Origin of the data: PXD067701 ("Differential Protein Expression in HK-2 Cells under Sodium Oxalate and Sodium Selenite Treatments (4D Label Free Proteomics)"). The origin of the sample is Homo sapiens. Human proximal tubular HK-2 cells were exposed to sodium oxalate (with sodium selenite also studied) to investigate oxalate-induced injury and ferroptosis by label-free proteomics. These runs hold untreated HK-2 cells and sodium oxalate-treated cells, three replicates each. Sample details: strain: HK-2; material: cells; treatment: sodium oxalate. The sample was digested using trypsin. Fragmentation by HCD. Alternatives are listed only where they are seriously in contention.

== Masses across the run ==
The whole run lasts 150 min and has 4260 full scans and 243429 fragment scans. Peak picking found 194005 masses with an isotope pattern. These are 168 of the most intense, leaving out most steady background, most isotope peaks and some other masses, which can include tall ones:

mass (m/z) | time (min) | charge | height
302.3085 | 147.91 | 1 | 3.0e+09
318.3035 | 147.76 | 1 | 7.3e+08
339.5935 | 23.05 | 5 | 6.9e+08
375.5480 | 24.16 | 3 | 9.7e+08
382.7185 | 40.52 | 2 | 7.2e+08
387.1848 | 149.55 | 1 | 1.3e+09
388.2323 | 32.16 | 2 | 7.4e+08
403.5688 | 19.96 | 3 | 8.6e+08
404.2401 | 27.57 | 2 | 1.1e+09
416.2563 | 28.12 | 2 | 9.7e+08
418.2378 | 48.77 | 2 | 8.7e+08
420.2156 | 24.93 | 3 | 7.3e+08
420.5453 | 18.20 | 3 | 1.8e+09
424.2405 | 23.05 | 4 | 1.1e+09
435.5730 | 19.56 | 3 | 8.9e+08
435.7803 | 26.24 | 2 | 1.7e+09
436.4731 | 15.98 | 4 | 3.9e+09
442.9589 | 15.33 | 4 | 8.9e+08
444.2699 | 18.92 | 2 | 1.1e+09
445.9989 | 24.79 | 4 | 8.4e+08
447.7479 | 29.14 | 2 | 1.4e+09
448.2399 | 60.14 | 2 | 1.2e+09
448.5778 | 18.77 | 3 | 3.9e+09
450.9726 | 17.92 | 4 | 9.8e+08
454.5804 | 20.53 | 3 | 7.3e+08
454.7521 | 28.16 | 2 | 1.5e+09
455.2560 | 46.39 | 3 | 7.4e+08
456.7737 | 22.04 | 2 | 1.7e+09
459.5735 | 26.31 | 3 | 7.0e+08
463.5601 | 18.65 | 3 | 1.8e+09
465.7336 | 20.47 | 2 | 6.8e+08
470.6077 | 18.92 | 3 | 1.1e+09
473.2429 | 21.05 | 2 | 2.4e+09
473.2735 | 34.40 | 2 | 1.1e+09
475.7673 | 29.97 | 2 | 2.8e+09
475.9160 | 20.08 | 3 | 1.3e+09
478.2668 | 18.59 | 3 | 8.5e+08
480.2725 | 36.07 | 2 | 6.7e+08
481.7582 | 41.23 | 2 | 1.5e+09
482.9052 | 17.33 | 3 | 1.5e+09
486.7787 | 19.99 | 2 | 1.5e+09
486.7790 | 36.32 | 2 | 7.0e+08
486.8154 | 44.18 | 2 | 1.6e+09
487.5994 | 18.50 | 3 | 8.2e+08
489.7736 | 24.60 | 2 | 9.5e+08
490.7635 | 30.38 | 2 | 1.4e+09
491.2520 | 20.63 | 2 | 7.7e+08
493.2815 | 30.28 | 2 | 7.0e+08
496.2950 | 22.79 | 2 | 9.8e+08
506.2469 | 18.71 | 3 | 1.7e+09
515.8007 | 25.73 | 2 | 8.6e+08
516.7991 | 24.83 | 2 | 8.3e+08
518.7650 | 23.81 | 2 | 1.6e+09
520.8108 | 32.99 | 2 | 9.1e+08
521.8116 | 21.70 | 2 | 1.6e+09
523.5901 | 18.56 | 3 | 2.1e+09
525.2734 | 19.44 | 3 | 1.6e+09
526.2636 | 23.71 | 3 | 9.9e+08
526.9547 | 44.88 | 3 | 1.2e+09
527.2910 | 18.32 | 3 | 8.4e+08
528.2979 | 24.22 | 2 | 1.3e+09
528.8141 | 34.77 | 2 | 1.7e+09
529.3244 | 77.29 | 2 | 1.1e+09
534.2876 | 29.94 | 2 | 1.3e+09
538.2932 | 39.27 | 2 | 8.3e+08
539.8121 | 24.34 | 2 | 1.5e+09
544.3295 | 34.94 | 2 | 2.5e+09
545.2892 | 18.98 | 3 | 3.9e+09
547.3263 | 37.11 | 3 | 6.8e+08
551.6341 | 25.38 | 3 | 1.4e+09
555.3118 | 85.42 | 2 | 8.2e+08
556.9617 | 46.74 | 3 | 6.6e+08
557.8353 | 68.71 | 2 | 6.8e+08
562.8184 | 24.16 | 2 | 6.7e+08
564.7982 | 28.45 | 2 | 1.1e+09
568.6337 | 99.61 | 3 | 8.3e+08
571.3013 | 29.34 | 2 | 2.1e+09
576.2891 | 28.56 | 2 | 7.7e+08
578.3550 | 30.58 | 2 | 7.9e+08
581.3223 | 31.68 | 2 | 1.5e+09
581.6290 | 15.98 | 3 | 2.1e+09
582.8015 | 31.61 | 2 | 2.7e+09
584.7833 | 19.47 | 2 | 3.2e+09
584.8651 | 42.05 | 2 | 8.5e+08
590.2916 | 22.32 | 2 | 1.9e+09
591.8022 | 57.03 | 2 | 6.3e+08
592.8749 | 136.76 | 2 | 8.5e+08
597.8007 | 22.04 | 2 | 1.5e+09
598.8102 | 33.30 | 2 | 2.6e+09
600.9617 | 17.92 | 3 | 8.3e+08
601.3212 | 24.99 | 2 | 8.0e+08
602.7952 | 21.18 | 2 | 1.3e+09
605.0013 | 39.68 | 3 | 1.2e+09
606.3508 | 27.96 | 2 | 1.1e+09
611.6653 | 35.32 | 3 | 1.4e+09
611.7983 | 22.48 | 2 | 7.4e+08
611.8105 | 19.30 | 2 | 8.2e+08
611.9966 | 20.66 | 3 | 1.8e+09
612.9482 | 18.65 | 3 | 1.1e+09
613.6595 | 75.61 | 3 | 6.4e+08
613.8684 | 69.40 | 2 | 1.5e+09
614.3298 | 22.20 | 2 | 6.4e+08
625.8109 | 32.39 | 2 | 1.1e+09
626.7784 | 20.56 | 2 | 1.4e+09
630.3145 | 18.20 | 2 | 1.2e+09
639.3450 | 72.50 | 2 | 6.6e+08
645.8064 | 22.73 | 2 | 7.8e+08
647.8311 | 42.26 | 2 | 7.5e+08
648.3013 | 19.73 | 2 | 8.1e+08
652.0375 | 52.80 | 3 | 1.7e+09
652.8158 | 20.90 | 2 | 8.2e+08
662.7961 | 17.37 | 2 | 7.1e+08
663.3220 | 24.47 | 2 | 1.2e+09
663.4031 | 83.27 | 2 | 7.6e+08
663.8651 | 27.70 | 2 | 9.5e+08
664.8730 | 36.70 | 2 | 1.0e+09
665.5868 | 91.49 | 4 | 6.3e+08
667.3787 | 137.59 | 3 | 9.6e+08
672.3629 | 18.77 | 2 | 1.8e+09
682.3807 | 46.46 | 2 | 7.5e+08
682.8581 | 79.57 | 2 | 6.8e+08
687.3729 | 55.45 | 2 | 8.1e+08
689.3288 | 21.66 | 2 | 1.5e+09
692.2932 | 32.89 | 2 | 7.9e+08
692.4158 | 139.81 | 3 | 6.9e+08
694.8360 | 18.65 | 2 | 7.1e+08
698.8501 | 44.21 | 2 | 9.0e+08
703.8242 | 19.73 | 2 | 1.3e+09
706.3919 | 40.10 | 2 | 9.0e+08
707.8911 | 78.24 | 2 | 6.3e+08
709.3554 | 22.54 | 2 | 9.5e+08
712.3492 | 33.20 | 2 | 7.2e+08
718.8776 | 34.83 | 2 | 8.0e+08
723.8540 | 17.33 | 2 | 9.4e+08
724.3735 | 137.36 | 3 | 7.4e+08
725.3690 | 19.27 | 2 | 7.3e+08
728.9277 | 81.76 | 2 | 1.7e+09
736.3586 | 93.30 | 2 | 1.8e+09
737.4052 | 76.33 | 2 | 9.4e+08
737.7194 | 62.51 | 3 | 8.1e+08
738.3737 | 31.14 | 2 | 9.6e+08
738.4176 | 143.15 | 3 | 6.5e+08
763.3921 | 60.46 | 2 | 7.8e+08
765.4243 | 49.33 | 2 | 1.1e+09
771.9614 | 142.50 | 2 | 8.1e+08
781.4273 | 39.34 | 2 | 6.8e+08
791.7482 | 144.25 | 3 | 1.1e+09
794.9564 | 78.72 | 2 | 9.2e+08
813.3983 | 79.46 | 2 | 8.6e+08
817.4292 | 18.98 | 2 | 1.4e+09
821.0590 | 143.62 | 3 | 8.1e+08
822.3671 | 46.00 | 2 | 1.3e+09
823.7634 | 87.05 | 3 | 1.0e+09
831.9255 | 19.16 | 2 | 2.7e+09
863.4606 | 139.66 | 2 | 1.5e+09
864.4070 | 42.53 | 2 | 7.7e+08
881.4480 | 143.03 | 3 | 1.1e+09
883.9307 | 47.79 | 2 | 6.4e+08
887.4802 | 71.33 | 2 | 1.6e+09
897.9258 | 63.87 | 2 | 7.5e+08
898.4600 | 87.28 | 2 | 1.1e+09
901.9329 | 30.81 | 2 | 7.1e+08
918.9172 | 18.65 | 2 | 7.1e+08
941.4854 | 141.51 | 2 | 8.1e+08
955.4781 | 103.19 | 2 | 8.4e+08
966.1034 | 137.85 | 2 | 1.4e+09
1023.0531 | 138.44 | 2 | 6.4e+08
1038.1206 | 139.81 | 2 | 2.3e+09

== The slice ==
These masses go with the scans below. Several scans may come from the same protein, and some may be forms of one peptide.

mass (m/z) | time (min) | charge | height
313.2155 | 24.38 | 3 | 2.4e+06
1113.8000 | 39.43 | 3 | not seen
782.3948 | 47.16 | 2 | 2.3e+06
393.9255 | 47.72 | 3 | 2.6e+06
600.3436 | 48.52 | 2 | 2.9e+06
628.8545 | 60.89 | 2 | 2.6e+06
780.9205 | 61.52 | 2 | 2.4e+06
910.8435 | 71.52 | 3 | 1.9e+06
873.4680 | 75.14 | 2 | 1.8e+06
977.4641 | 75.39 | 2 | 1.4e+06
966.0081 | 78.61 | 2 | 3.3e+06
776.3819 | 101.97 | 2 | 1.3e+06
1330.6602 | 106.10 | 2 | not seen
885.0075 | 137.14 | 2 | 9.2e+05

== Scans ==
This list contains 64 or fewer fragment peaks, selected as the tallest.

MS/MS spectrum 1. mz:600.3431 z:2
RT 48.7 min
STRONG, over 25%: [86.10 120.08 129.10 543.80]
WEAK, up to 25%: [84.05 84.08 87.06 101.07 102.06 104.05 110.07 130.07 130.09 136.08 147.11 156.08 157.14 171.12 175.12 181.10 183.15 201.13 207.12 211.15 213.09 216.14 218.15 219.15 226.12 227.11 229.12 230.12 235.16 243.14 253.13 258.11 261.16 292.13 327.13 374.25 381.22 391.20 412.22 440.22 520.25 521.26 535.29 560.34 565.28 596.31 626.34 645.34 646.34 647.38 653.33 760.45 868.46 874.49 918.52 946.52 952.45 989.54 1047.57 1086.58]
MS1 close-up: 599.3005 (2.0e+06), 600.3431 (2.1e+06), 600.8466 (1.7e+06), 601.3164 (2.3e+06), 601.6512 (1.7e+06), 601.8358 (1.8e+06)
Best candidate: LPDNISSVLNK
Assignment confidence: very strong
Protein: UTP--glucose-1-phosphate uridylyltransferase (UGP2, Q16851)
Fragment annotation: 84.08 [Imm-K-NH3]; 86.10 [Imm-L/I]; 87.06 [Imm-N]; 129.10 [y1-H2O]; 130.09 [y1-NH3]; 147.11 [y1]; 183.15 [a2]; 201.13 [IS internal]; 211.15 [b2]; 213.09 [PD internal]; 261.16 [y2]; 374.25 [y3]; 412.22 [a4]; 440.22 [b4]; 535.29 [b5-H2O]; 543.80 [y10++]; 560.34 [y5]; 647.38 [y6]; 760.45 [y7]; 874.49 [y8]; 989.54 [y9]; 1086.58 [y10]

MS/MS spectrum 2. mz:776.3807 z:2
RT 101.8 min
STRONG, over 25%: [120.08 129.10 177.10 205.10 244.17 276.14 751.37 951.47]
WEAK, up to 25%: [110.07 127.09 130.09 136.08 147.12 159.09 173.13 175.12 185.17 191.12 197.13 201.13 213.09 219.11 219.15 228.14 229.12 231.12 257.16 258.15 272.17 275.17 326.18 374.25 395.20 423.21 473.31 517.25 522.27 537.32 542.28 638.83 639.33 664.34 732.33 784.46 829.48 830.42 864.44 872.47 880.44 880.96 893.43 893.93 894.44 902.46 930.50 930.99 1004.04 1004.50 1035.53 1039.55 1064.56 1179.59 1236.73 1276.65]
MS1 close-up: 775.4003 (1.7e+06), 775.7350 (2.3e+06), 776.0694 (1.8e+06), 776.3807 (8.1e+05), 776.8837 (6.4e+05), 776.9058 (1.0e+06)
Best candidate: SGMPDLSLSFMNPR
Assignment confidence: very strong
Protein: AP-3 complex subunit mu-1 (AP3M1, Q9Y2T2)
Fragment annotation: 120.08 [Imm-F]; 175.12 [y1]; 272.17 [y2]; 517.25 [y4]; 638.83 [y11++]; 751.37 [y6]; 864.44 [y7]; 951.47 [y8]; 1064.56 [y9]; 1179.59 [y10]; 1276.65 [y11]

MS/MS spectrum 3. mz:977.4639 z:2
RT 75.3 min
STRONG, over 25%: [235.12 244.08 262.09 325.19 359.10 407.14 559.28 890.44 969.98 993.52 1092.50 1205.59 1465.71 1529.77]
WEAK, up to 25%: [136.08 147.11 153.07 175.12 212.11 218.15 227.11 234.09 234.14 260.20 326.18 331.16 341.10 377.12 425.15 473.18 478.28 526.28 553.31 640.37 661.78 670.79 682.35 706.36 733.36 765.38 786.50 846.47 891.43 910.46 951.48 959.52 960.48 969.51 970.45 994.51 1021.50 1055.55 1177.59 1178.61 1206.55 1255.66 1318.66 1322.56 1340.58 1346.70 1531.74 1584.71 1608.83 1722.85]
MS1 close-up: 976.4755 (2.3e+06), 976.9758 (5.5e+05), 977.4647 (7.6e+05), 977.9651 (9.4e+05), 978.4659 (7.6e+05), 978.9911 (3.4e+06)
Best candidate: C[Carbamidomethyl]TYPNLLDSPSFPEDAK
Assignment confidence: very strong
Protein: Alanine aminotransferase 2 (GPT2, Q8TD30)
Fragment annotation: 136.08 [Imm-Y]; 147.11 [y1]; 218.15 [y2]; 234.09 [a2]; 244.08 [b2-H2O]; 262.09 [b2]; 325.19 [PNL internal]; 407.14 [b3-H2O]; 425.15 [b3]; 553.31 [PNLLD internal]; 559.28 [y5]; 706.36 [y6]; 765.38 [y14++]; 890.44 [y8]; 1092.50 [y10]; 1205.59 [y11]; 1318.66 [y12]; 1529.77 [y14]

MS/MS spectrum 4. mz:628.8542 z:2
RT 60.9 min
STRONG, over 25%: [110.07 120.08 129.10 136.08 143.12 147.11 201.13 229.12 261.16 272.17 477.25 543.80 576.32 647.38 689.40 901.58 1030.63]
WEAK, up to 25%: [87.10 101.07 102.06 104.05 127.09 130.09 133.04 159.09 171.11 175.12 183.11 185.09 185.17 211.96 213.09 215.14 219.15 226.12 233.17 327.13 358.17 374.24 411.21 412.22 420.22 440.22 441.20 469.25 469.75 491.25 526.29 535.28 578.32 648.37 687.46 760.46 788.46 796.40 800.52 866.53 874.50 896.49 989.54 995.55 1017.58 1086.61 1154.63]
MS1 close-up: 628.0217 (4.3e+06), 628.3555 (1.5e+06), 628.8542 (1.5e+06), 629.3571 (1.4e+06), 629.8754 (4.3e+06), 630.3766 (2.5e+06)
Against scan 1, this peptide measures about 57.02 Da heavier. The peaks in common include scan 1's y1, y2, y3, y6, y7, y8, y9 and y10++.
Best candidate: GLPDNISSVLNK
Assignment confidence: very strong
Protein: UTP--glucose-1-phosphate uridylyltransferase (UGP2, Q16851)
Fragment annotation: 129.10 [y1-H2O]; 130.09 [y1-NH3]; 143.12 [a2]; 147.11 [y1]; 171.11 [b2]; 261.16 [y2]; 327.13 [PDN internal]; 374.24 [y3]; 440.22 [LPDN internal]; 535.28 [y10-NH3++]; 543.80 [y10++]; 647.38 [y6]; 760.46 [y7]; 874.50 [y8]; 989.54 [y9]; 1086.61 [y10]

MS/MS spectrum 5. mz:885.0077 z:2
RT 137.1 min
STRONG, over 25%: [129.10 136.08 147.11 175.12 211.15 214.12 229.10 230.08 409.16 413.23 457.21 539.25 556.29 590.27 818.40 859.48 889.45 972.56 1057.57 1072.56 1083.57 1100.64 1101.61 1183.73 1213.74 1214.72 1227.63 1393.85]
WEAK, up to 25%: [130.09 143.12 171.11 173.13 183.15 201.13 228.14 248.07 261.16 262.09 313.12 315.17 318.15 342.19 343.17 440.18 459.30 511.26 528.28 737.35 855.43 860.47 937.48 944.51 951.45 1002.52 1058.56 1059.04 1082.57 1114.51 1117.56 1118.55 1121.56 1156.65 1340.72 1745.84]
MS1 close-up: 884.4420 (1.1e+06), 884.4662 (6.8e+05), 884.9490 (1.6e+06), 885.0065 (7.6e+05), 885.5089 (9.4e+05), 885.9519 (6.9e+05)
Best candidate: DGGLNVIQLETAVGAAIK
Assignment confidence: strong
Protein: UTP--glucose-1-phosphate uridylyltransferase (UGP2, Q16851)
Fragment annotation: 129.10 [y1-H2O]; 130.09 [y1-NH3]; 147.11 [y1]; 228.14 [GGL internal]; 230.08 [b3]; 315.17 [a4]; 343.17 [b4]; 440.18 [b5-NH3]; 457.21 [b5]; 459.30 [y5]; 528.28 [a6]; 539.25 [b6-NH3]; 556.29 [b6]; 859.48 [y9]; 972.56 [y10]; 1100.64 [y11]; 1213.74 [y12]

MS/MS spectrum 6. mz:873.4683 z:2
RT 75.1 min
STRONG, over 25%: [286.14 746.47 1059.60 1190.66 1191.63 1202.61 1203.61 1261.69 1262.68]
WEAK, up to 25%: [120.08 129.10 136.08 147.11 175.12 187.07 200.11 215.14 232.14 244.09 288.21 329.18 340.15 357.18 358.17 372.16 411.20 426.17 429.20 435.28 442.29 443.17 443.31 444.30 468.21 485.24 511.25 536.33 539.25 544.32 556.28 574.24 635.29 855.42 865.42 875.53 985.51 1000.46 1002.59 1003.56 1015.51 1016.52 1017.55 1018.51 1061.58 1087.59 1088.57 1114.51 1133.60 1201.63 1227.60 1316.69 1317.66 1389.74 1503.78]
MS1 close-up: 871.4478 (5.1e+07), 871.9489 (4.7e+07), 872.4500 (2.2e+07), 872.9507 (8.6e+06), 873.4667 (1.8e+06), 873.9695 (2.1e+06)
Best candidate: IGDAQAMGQQPITFLR
Assignment confidence: very strong
Protein: Alanine aminotransferase 2 (GPT2, Q8TD30)
Fragment annotation: 120.08 [Imm-F]; 175.12 [y1]; 187.07 [DA internal]; 200.11 [AQ internal]; 286.14 [b3]; 288.21 [y2]; 329.18 [a4]; 357.18 [b4]; 372.16 [GDAQ internal]; 411.20 [GQQP internal]; 435.28 [y3]; 468.21 [b5-NH3]; 485.24 [b5]; 536.33 [y4]; 539.25 [b6-NH3]; 556.28 [b6]; 746.47 [y6]; 1000.46 [b10]; 1002.59 [y8]; 1059.60 [y9]; 1190.66 [y10]; 1261.69 [y11]; 1389.74 [y12]

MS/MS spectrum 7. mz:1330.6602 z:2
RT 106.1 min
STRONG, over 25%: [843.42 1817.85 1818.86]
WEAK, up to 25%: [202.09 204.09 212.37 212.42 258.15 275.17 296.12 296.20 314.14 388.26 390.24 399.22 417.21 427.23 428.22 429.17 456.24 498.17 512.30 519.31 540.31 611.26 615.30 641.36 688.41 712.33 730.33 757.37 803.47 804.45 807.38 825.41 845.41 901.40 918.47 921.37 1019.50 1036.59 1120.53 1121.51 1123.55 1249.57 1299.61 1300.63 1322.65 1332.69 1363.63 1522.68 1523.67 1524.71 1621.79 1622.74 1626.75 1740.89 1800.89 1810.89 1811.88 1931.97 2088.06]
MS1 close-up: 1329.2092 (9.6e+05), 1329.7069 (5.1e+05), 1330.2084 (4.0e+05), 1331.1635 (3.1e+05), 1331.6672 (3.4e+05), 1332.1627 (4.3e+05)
Best candidate: LTSDPTDIPVVC[Carbamidomethyl]LESDN[Deamidated]GNIMIQK
Assignment confidence: moderate
Could also be: LTSDPTDIPVVC[Carbamidomethyl]LESDNGN[Deamidated]IMIQK (very weak)
Positional isomers that this scan does not fully resolve.
Protein: Ragulator complex protein LAMTOR5 (LAMTOR5, O43504)
Fragment annotation for the leading candidate: 275.17 [y2]; 296.20 [PVV internal]; 388.26 [y3]; 519.31 [y4]; 615.30 [b6]; 730.33 [b7]; 825.41 [b8-H2O]; 843.42 [b8]; 918.47 [y8]; 1120.53 [y10]; 1249.57 [y11]; 1522.68 [y13]; 1800.89 [y16-NH3]; 1817.85 [y16]

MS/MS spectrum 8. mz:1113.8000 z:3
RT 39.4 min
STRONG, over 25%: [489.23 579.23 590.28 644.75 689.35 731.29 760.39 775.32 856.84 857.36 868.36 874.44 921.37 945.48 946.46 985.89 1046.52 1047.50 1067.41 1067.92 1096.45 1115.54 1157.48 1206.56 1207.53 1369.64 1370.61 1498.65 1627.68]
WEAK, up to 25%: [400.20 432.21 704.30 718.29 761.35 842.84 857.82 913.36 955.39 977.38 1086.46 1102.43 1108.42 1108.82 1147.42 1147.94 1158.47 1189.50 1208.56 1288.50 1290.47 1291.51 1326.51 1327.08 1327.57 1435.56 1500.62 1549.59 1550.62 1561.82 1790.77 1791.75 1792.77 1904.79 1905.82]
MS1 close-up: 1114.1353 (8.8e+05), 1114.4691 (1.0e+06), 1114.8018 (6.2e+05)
Best candidate: RQDSEDHSSDMFNYEEYC[Carbamidomethyl]TANAVTGPC[Carbamidomethyl]R
Assignment confidence: very strong
Protein: Kunitz-type protease inhibitor 2 (SPINT2, O43291)
Fragment annotation: 400.20 [b3]; 432.21 [y3]; 489.23 [y4]; 579.23 [b10++]; 590.28 [y5]; 644.75 [b11++]; 689.35 [y6]; 718.29 [b12++]; 731.29 [b6]; 760.39 [y7]; 775.32 [b13++]; 856.84 [b14++]; 868.36 [b7]; 874.44 [y8]; 921.37 [b15++]; 945.48 [y9]; 955.39 [b8]; 977.38 [b16-NH3++]; 985.89 [b16++]; 1046.52 [y10]; 1067.41 [b17++]; 1067.92 [b17++ M+1]; 1147.42 [b18++]; 1157.48 [b10]; 1189.50 [y11-NH3]; 1206.56 [y11]; 1288.50 [b11]; 1290.47 [b21++]; 1369.64 [y12]; 1435.56 [b12]; 1498.65 [y13]; 1549.59 [b13]; 1627.68 [y14]; 1790.77 [y15]; 1904.79 [y16]

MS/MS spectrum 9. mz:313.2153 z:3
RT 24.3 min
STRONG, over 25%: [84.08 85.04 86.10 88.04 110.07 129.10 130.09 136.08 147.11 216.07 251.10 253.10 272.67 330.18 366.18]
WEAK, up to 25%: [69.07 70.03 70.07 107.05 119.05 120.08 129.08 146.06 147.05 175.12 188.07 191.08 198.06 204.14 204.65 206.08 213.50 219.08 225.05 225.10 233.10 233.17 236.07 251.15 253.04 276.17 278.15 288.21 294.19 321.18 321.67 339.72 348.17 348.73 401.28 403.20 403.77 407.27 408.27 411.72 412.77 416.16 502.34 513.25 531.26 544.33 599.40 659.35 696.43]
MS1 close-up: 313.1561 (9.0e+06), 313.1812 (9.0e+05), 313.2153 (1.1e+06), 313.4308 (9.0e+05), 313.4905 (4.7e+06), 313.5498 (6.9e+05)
Best candidate: IKPPTILR
Assignment confidence: strong
Protein: AP-3 complex subunit mu-1 (AP3M1, Q9Y2T2) (or a close relative)
Fragment annotation: 70.07 [Imm-P]; 84.08 [Imm-K-NH3]; 86.10 [Imm-L/I]; 175.12 [y1]; 288.21 [y2]; 339.72 [y6-H2O++]; 348.73 [y6++]; 401.28 [y3]; 403.77 [y7-H2O++]; 412.77 [y7++]; 502.34 [y4]; 599.40 [y5]; 696.43 [y6]

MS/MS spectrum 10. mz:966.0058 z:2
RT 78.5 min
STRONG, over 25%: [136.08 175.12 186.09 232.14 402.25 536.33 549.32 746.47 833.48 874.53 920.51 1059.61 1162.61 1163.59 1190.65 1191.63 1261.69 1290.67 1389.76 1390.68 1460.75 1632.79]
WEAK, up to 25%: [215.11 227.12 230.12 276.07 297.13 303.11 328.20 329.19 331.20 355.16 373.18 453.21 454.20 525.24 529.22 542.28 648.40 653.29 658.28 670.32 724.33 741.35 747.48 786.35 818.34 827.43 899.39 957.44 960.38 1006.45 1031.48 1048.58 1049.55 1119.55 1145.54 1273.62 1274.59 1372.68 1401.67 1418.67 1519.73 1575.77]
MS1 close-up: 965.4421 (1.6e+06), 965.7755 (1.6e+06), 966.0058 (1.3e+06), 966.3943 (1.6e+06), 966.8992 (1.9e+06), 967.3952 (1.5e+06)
Compared with scan 6, this peptide measures about 185.08 Da heavier. Recurring here: scan 6's y1, y4, y6, y9, y10, y11 and y12. Moved by the same mass: that scan's b5 to 670.32 (b7 here), b6 to 741.35 (b8 here).
Best candidate: ANIGDAQAMGQQPITFLR
Assignment confidence: very strong
Protein: Alanine aminotransferase 2 (GPT2, Q8TD30)
Fragment annotation: 175.12 [y1]; 186.09 [b2]; 453.21 [b5-H2O]; 454.20 [b5-NH3]; 525.24 [b6-NH3]; 536.33 [y4]; 653.29 [b7-NH3]; 670.32 [b7]; 724.33 [b8-NH3]; 741.35 [b8]; 746.47 [y6]; 874.53 [y7]; 1059.61 [y9]; 1190.65 [y10]; 1261.69 [y11]; 1372.68 [y12-NH3]; 1389.76 [y12]; 1460.75 [y13]; 1575.77 [y14]; 1632.79 [y15]

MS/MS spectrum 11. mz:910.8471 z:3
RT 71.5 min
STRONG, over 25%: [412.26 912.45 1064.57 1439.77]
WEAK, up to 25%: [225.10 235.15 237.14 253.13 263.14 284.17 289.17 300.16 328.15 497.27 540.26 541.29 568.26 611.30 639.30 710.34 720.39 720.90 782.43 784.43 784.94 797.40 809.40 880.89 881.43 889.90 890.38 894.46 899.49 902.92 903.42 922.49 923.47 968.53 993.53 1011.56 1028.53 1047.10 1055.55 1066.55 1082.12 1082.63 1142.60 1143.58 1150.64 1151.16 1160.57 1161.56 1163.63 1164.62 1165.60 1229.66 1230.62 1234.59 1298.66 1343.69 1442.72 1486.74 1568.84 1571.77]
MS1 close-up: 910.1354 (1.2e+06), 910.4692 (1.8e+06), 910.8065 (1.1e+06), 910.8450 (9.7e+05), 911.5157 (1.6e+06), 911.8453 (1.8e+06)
Best candidate: AVEMHAAVIAAVKPLSSSSVLQEPPAK
Assignment confidence: very strong
Protein: Zinc finger CCCH domain-containing protein 11A (ZC3H11A, O75152)
Fragment annotation: 300.16 [b3]; 412.26 [y4]; 497.27 [b10++]; 540.26 [a5]; 541.29 [y5]; 568.26 [b5]; 611.30 [a6]; 639.30 [b6]; 710.34 [b7]; 720.39 [y14++]; 782.43 [y7]; 784.43 [y15++]; 809.40 [b8]; 922.49 [b9]; 968.53 [y9]; 993.53 [b10]; 1064.57 [b11]; 1082.12 [y22++]; 1082.63 [y22++ M+1]; 1142.60 [y11]; 1150.64 [y23++]; 1163.63 [b12]; 1229.66 [y12]; 1439.77 [y14]

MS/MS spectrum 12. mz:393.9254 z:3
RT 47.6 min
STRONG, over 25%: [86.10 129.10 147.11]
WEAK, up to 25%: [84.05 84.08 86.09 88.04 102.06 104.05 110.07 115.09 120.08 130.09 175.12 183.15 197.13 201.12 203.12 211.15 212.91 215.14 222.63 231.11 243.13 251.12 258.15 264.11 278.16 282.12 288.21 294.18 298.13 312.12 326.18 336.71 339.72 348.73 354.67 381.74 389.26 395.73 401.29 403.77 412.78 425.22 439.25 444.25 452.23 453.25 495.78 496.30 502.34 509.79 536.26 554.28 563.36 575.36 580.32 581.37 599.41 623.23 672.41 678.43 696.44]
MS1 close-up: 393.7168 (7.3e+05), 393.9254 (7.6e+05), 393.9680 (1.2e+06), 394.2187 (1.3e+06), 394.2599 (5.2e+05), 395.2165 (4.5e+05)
Against scan 9, the neutral mass is about 242.13 Da heavier. Recurring here: that scan's y1, y2, y3, y4, y6, y6++ and y7++.
Best candidate: ELIKPPTILR
Assignment confidence: very strong
Protein: AP-3 complex subunit mu-1 (AP3M1, Q9Y2T2) (or a close relative)
Fragment annotation: 84.05 [Imm-E-H2O]; 84.08 [Imm-K-NH3]; 86.10 [Imm-L/I]; 102.06 [a1]; 175.12 [y1]; 215.14 [a2]; 243.13 [b2]; 288.21 [y2]; 339.72 [y6-H2O++]; 348.73 [y6++]; 401.29 [y3]; 403.77 [y7-H2O++]; 412.78 [y7++]; 502.34 [y4]; 563.36 [b5-H2O]; 581.37 [b5]; 678.43 [b6]; 696.44 [y6]

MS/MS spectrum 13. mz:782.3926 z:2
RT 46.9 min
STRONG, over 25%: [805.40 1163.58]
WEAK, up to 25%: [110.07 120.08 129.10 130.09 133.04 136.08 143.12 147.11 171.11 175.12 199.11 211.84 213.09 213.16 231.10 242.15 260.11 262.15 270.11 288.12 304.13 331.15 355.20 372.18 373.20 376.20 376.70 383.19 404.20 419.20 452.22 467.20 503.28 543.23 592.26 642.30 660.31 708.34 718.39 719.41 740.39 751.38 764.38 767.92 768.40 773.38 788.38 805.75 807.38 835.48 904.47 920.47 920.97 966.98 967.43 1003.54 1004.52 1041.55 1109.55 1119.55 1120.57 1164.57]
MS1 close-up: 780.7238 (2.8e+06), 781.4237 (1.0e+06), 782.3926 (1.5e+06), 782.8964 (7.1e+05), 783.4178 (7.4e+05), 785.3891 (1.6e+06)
Best candidate: ETGIC[Carbamidomethyl]VVPGSGFGQR
Assignment confidence: very strong
Protein: Alanine aminotransferase 2 (GPT2, Q8TD30) (or a close relative)
Fragment annotation: 120.08 [Imm-F]; 133.04 [Imm-C(cam)]; 143.12 [GI-CO internal]; 171.11 [GI internal]; 175.12 [y1]; 213.09 [b2-H2O]; 231.10 [b2]; 260.11 [C[Carbamidomethyl]V internal]; 270.11 [b3-H2O]; 288.12 [b3]; 331.15 [GIC[Carbamidomethyl] internal]; 383.19 [b4-H2O]; 543.23 [b5-H2O]; 642.30 [b6-H2O]; 660.31 [b6]; 708.34 [y7]; 773.38 [p-H2O++]; 788.38 [y8-NH3]; 805.40 [y8]; 904.47 [y9]; 1003.54 [y10]; 1163.58 [y11]

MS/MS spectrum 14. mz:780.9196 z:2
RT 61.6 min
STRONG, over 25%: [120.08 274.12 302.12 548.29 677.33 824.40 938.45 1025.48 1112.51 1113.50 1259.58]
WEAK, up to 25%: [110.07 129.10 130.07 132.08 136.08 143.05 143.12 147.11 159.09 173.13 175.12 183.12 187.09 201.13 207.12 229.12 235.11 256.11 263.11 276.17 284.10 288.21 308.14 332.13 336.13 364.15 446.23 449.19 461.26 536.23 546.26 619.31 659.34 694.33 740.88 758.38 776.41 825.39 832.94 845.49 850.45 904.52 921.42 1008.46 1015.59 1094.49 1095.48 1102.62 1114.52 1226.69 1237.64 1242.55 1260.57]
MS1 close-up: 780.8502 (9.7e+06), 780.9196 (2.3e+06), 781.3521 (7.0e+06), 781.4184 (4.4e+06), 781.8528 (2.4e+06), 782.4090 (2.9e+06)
Best candidate: EVETSGIGDSLLNVK
Assignment confidence: weak
Protein: Zinc finger CCCH domain-containing protein 11A (ZC3H11A, O75152), if the peptide is right
Fragment annotation: 129.10 [y1-H2O]; 147.11 [y1]; 201.13 [a2]; 229.12 [b2]; 1015.59 [y10]; 1102.62 [y11]

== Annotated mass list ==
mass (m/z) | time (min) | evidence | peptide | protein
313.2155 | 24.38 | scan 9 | IKPPTILR | AP3M1 (or a close relative)
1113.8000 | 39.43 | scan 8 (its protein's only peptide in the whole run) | RQDSEDHSSDMFNYEEYC[Carbamidomethyl]TANAVTGPC[Carbamidomethyl]R | SPINT2 (rests on one peptide)
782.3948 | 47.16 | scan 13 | ETGIC[Carbamidomethyl]VVPGSGFGQR | GPT2 (or a close relative)
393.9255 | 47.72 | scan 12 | ELIKPPTILR | AP3M1 (or a close relative)
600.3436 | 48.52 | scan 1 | LPDNISSVLNK | UGP2
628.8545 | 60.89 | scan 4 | GLPDNISSVLNK | UGP2
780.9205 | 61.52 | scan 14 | EVETSGIGDSLLNVK (only a guess) | ZC3H11A, if the peptide is right
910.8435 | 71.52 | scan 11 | AVEMHAAVIAAVKPLSSSSVLQEPPAK | ZC3H11A
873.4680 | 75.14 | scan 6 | IGDAQAMGQQPITFLR | GPT2
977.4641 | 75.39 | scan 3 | C[Carbamidomethyl]TYPNLLDSPSFPEDAK | GPT2
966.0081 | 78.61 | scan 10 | ANIGDAQAMGQQPITFLR | GPT2
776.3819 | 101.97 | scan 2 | SGMPDLSLSFMNPR | AP3M1
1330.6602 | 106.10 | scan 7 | LTSDPTDIPVVC[Carbamidomethyl]LESDN[Deamidated]GNIMIQK (site uncertain) | LAMTOR5
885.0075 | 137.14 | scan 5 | DGGLNVIQLETAVGAAIK | UGP2

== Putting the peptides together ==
- Scans 1, 4 and 5: 3 peptides of UTP--glucose-1-phosphate uridylyltransferase (UGP2, Q16851). These scans cover residues 96-107 and 360-377 of its 508 residues.
- Scans 2, 9 and 12: 3 peptides of AP-3 complex subunit mu-1 (AP3M1, Q9Y2T2). These scans cover residues 132-141 and 213-226 of its 418 residues. 2 of the peptides could also come from a close relative.
- Scans 3, 6, 10 and 13: 4 peptides of Alanine aminotransferase 2 (GPT2, Q8TD30). These scans cover residues 93-110, 116-132 and 473-487 of its 523 residues. 1 of the peptides could also come from a close relative.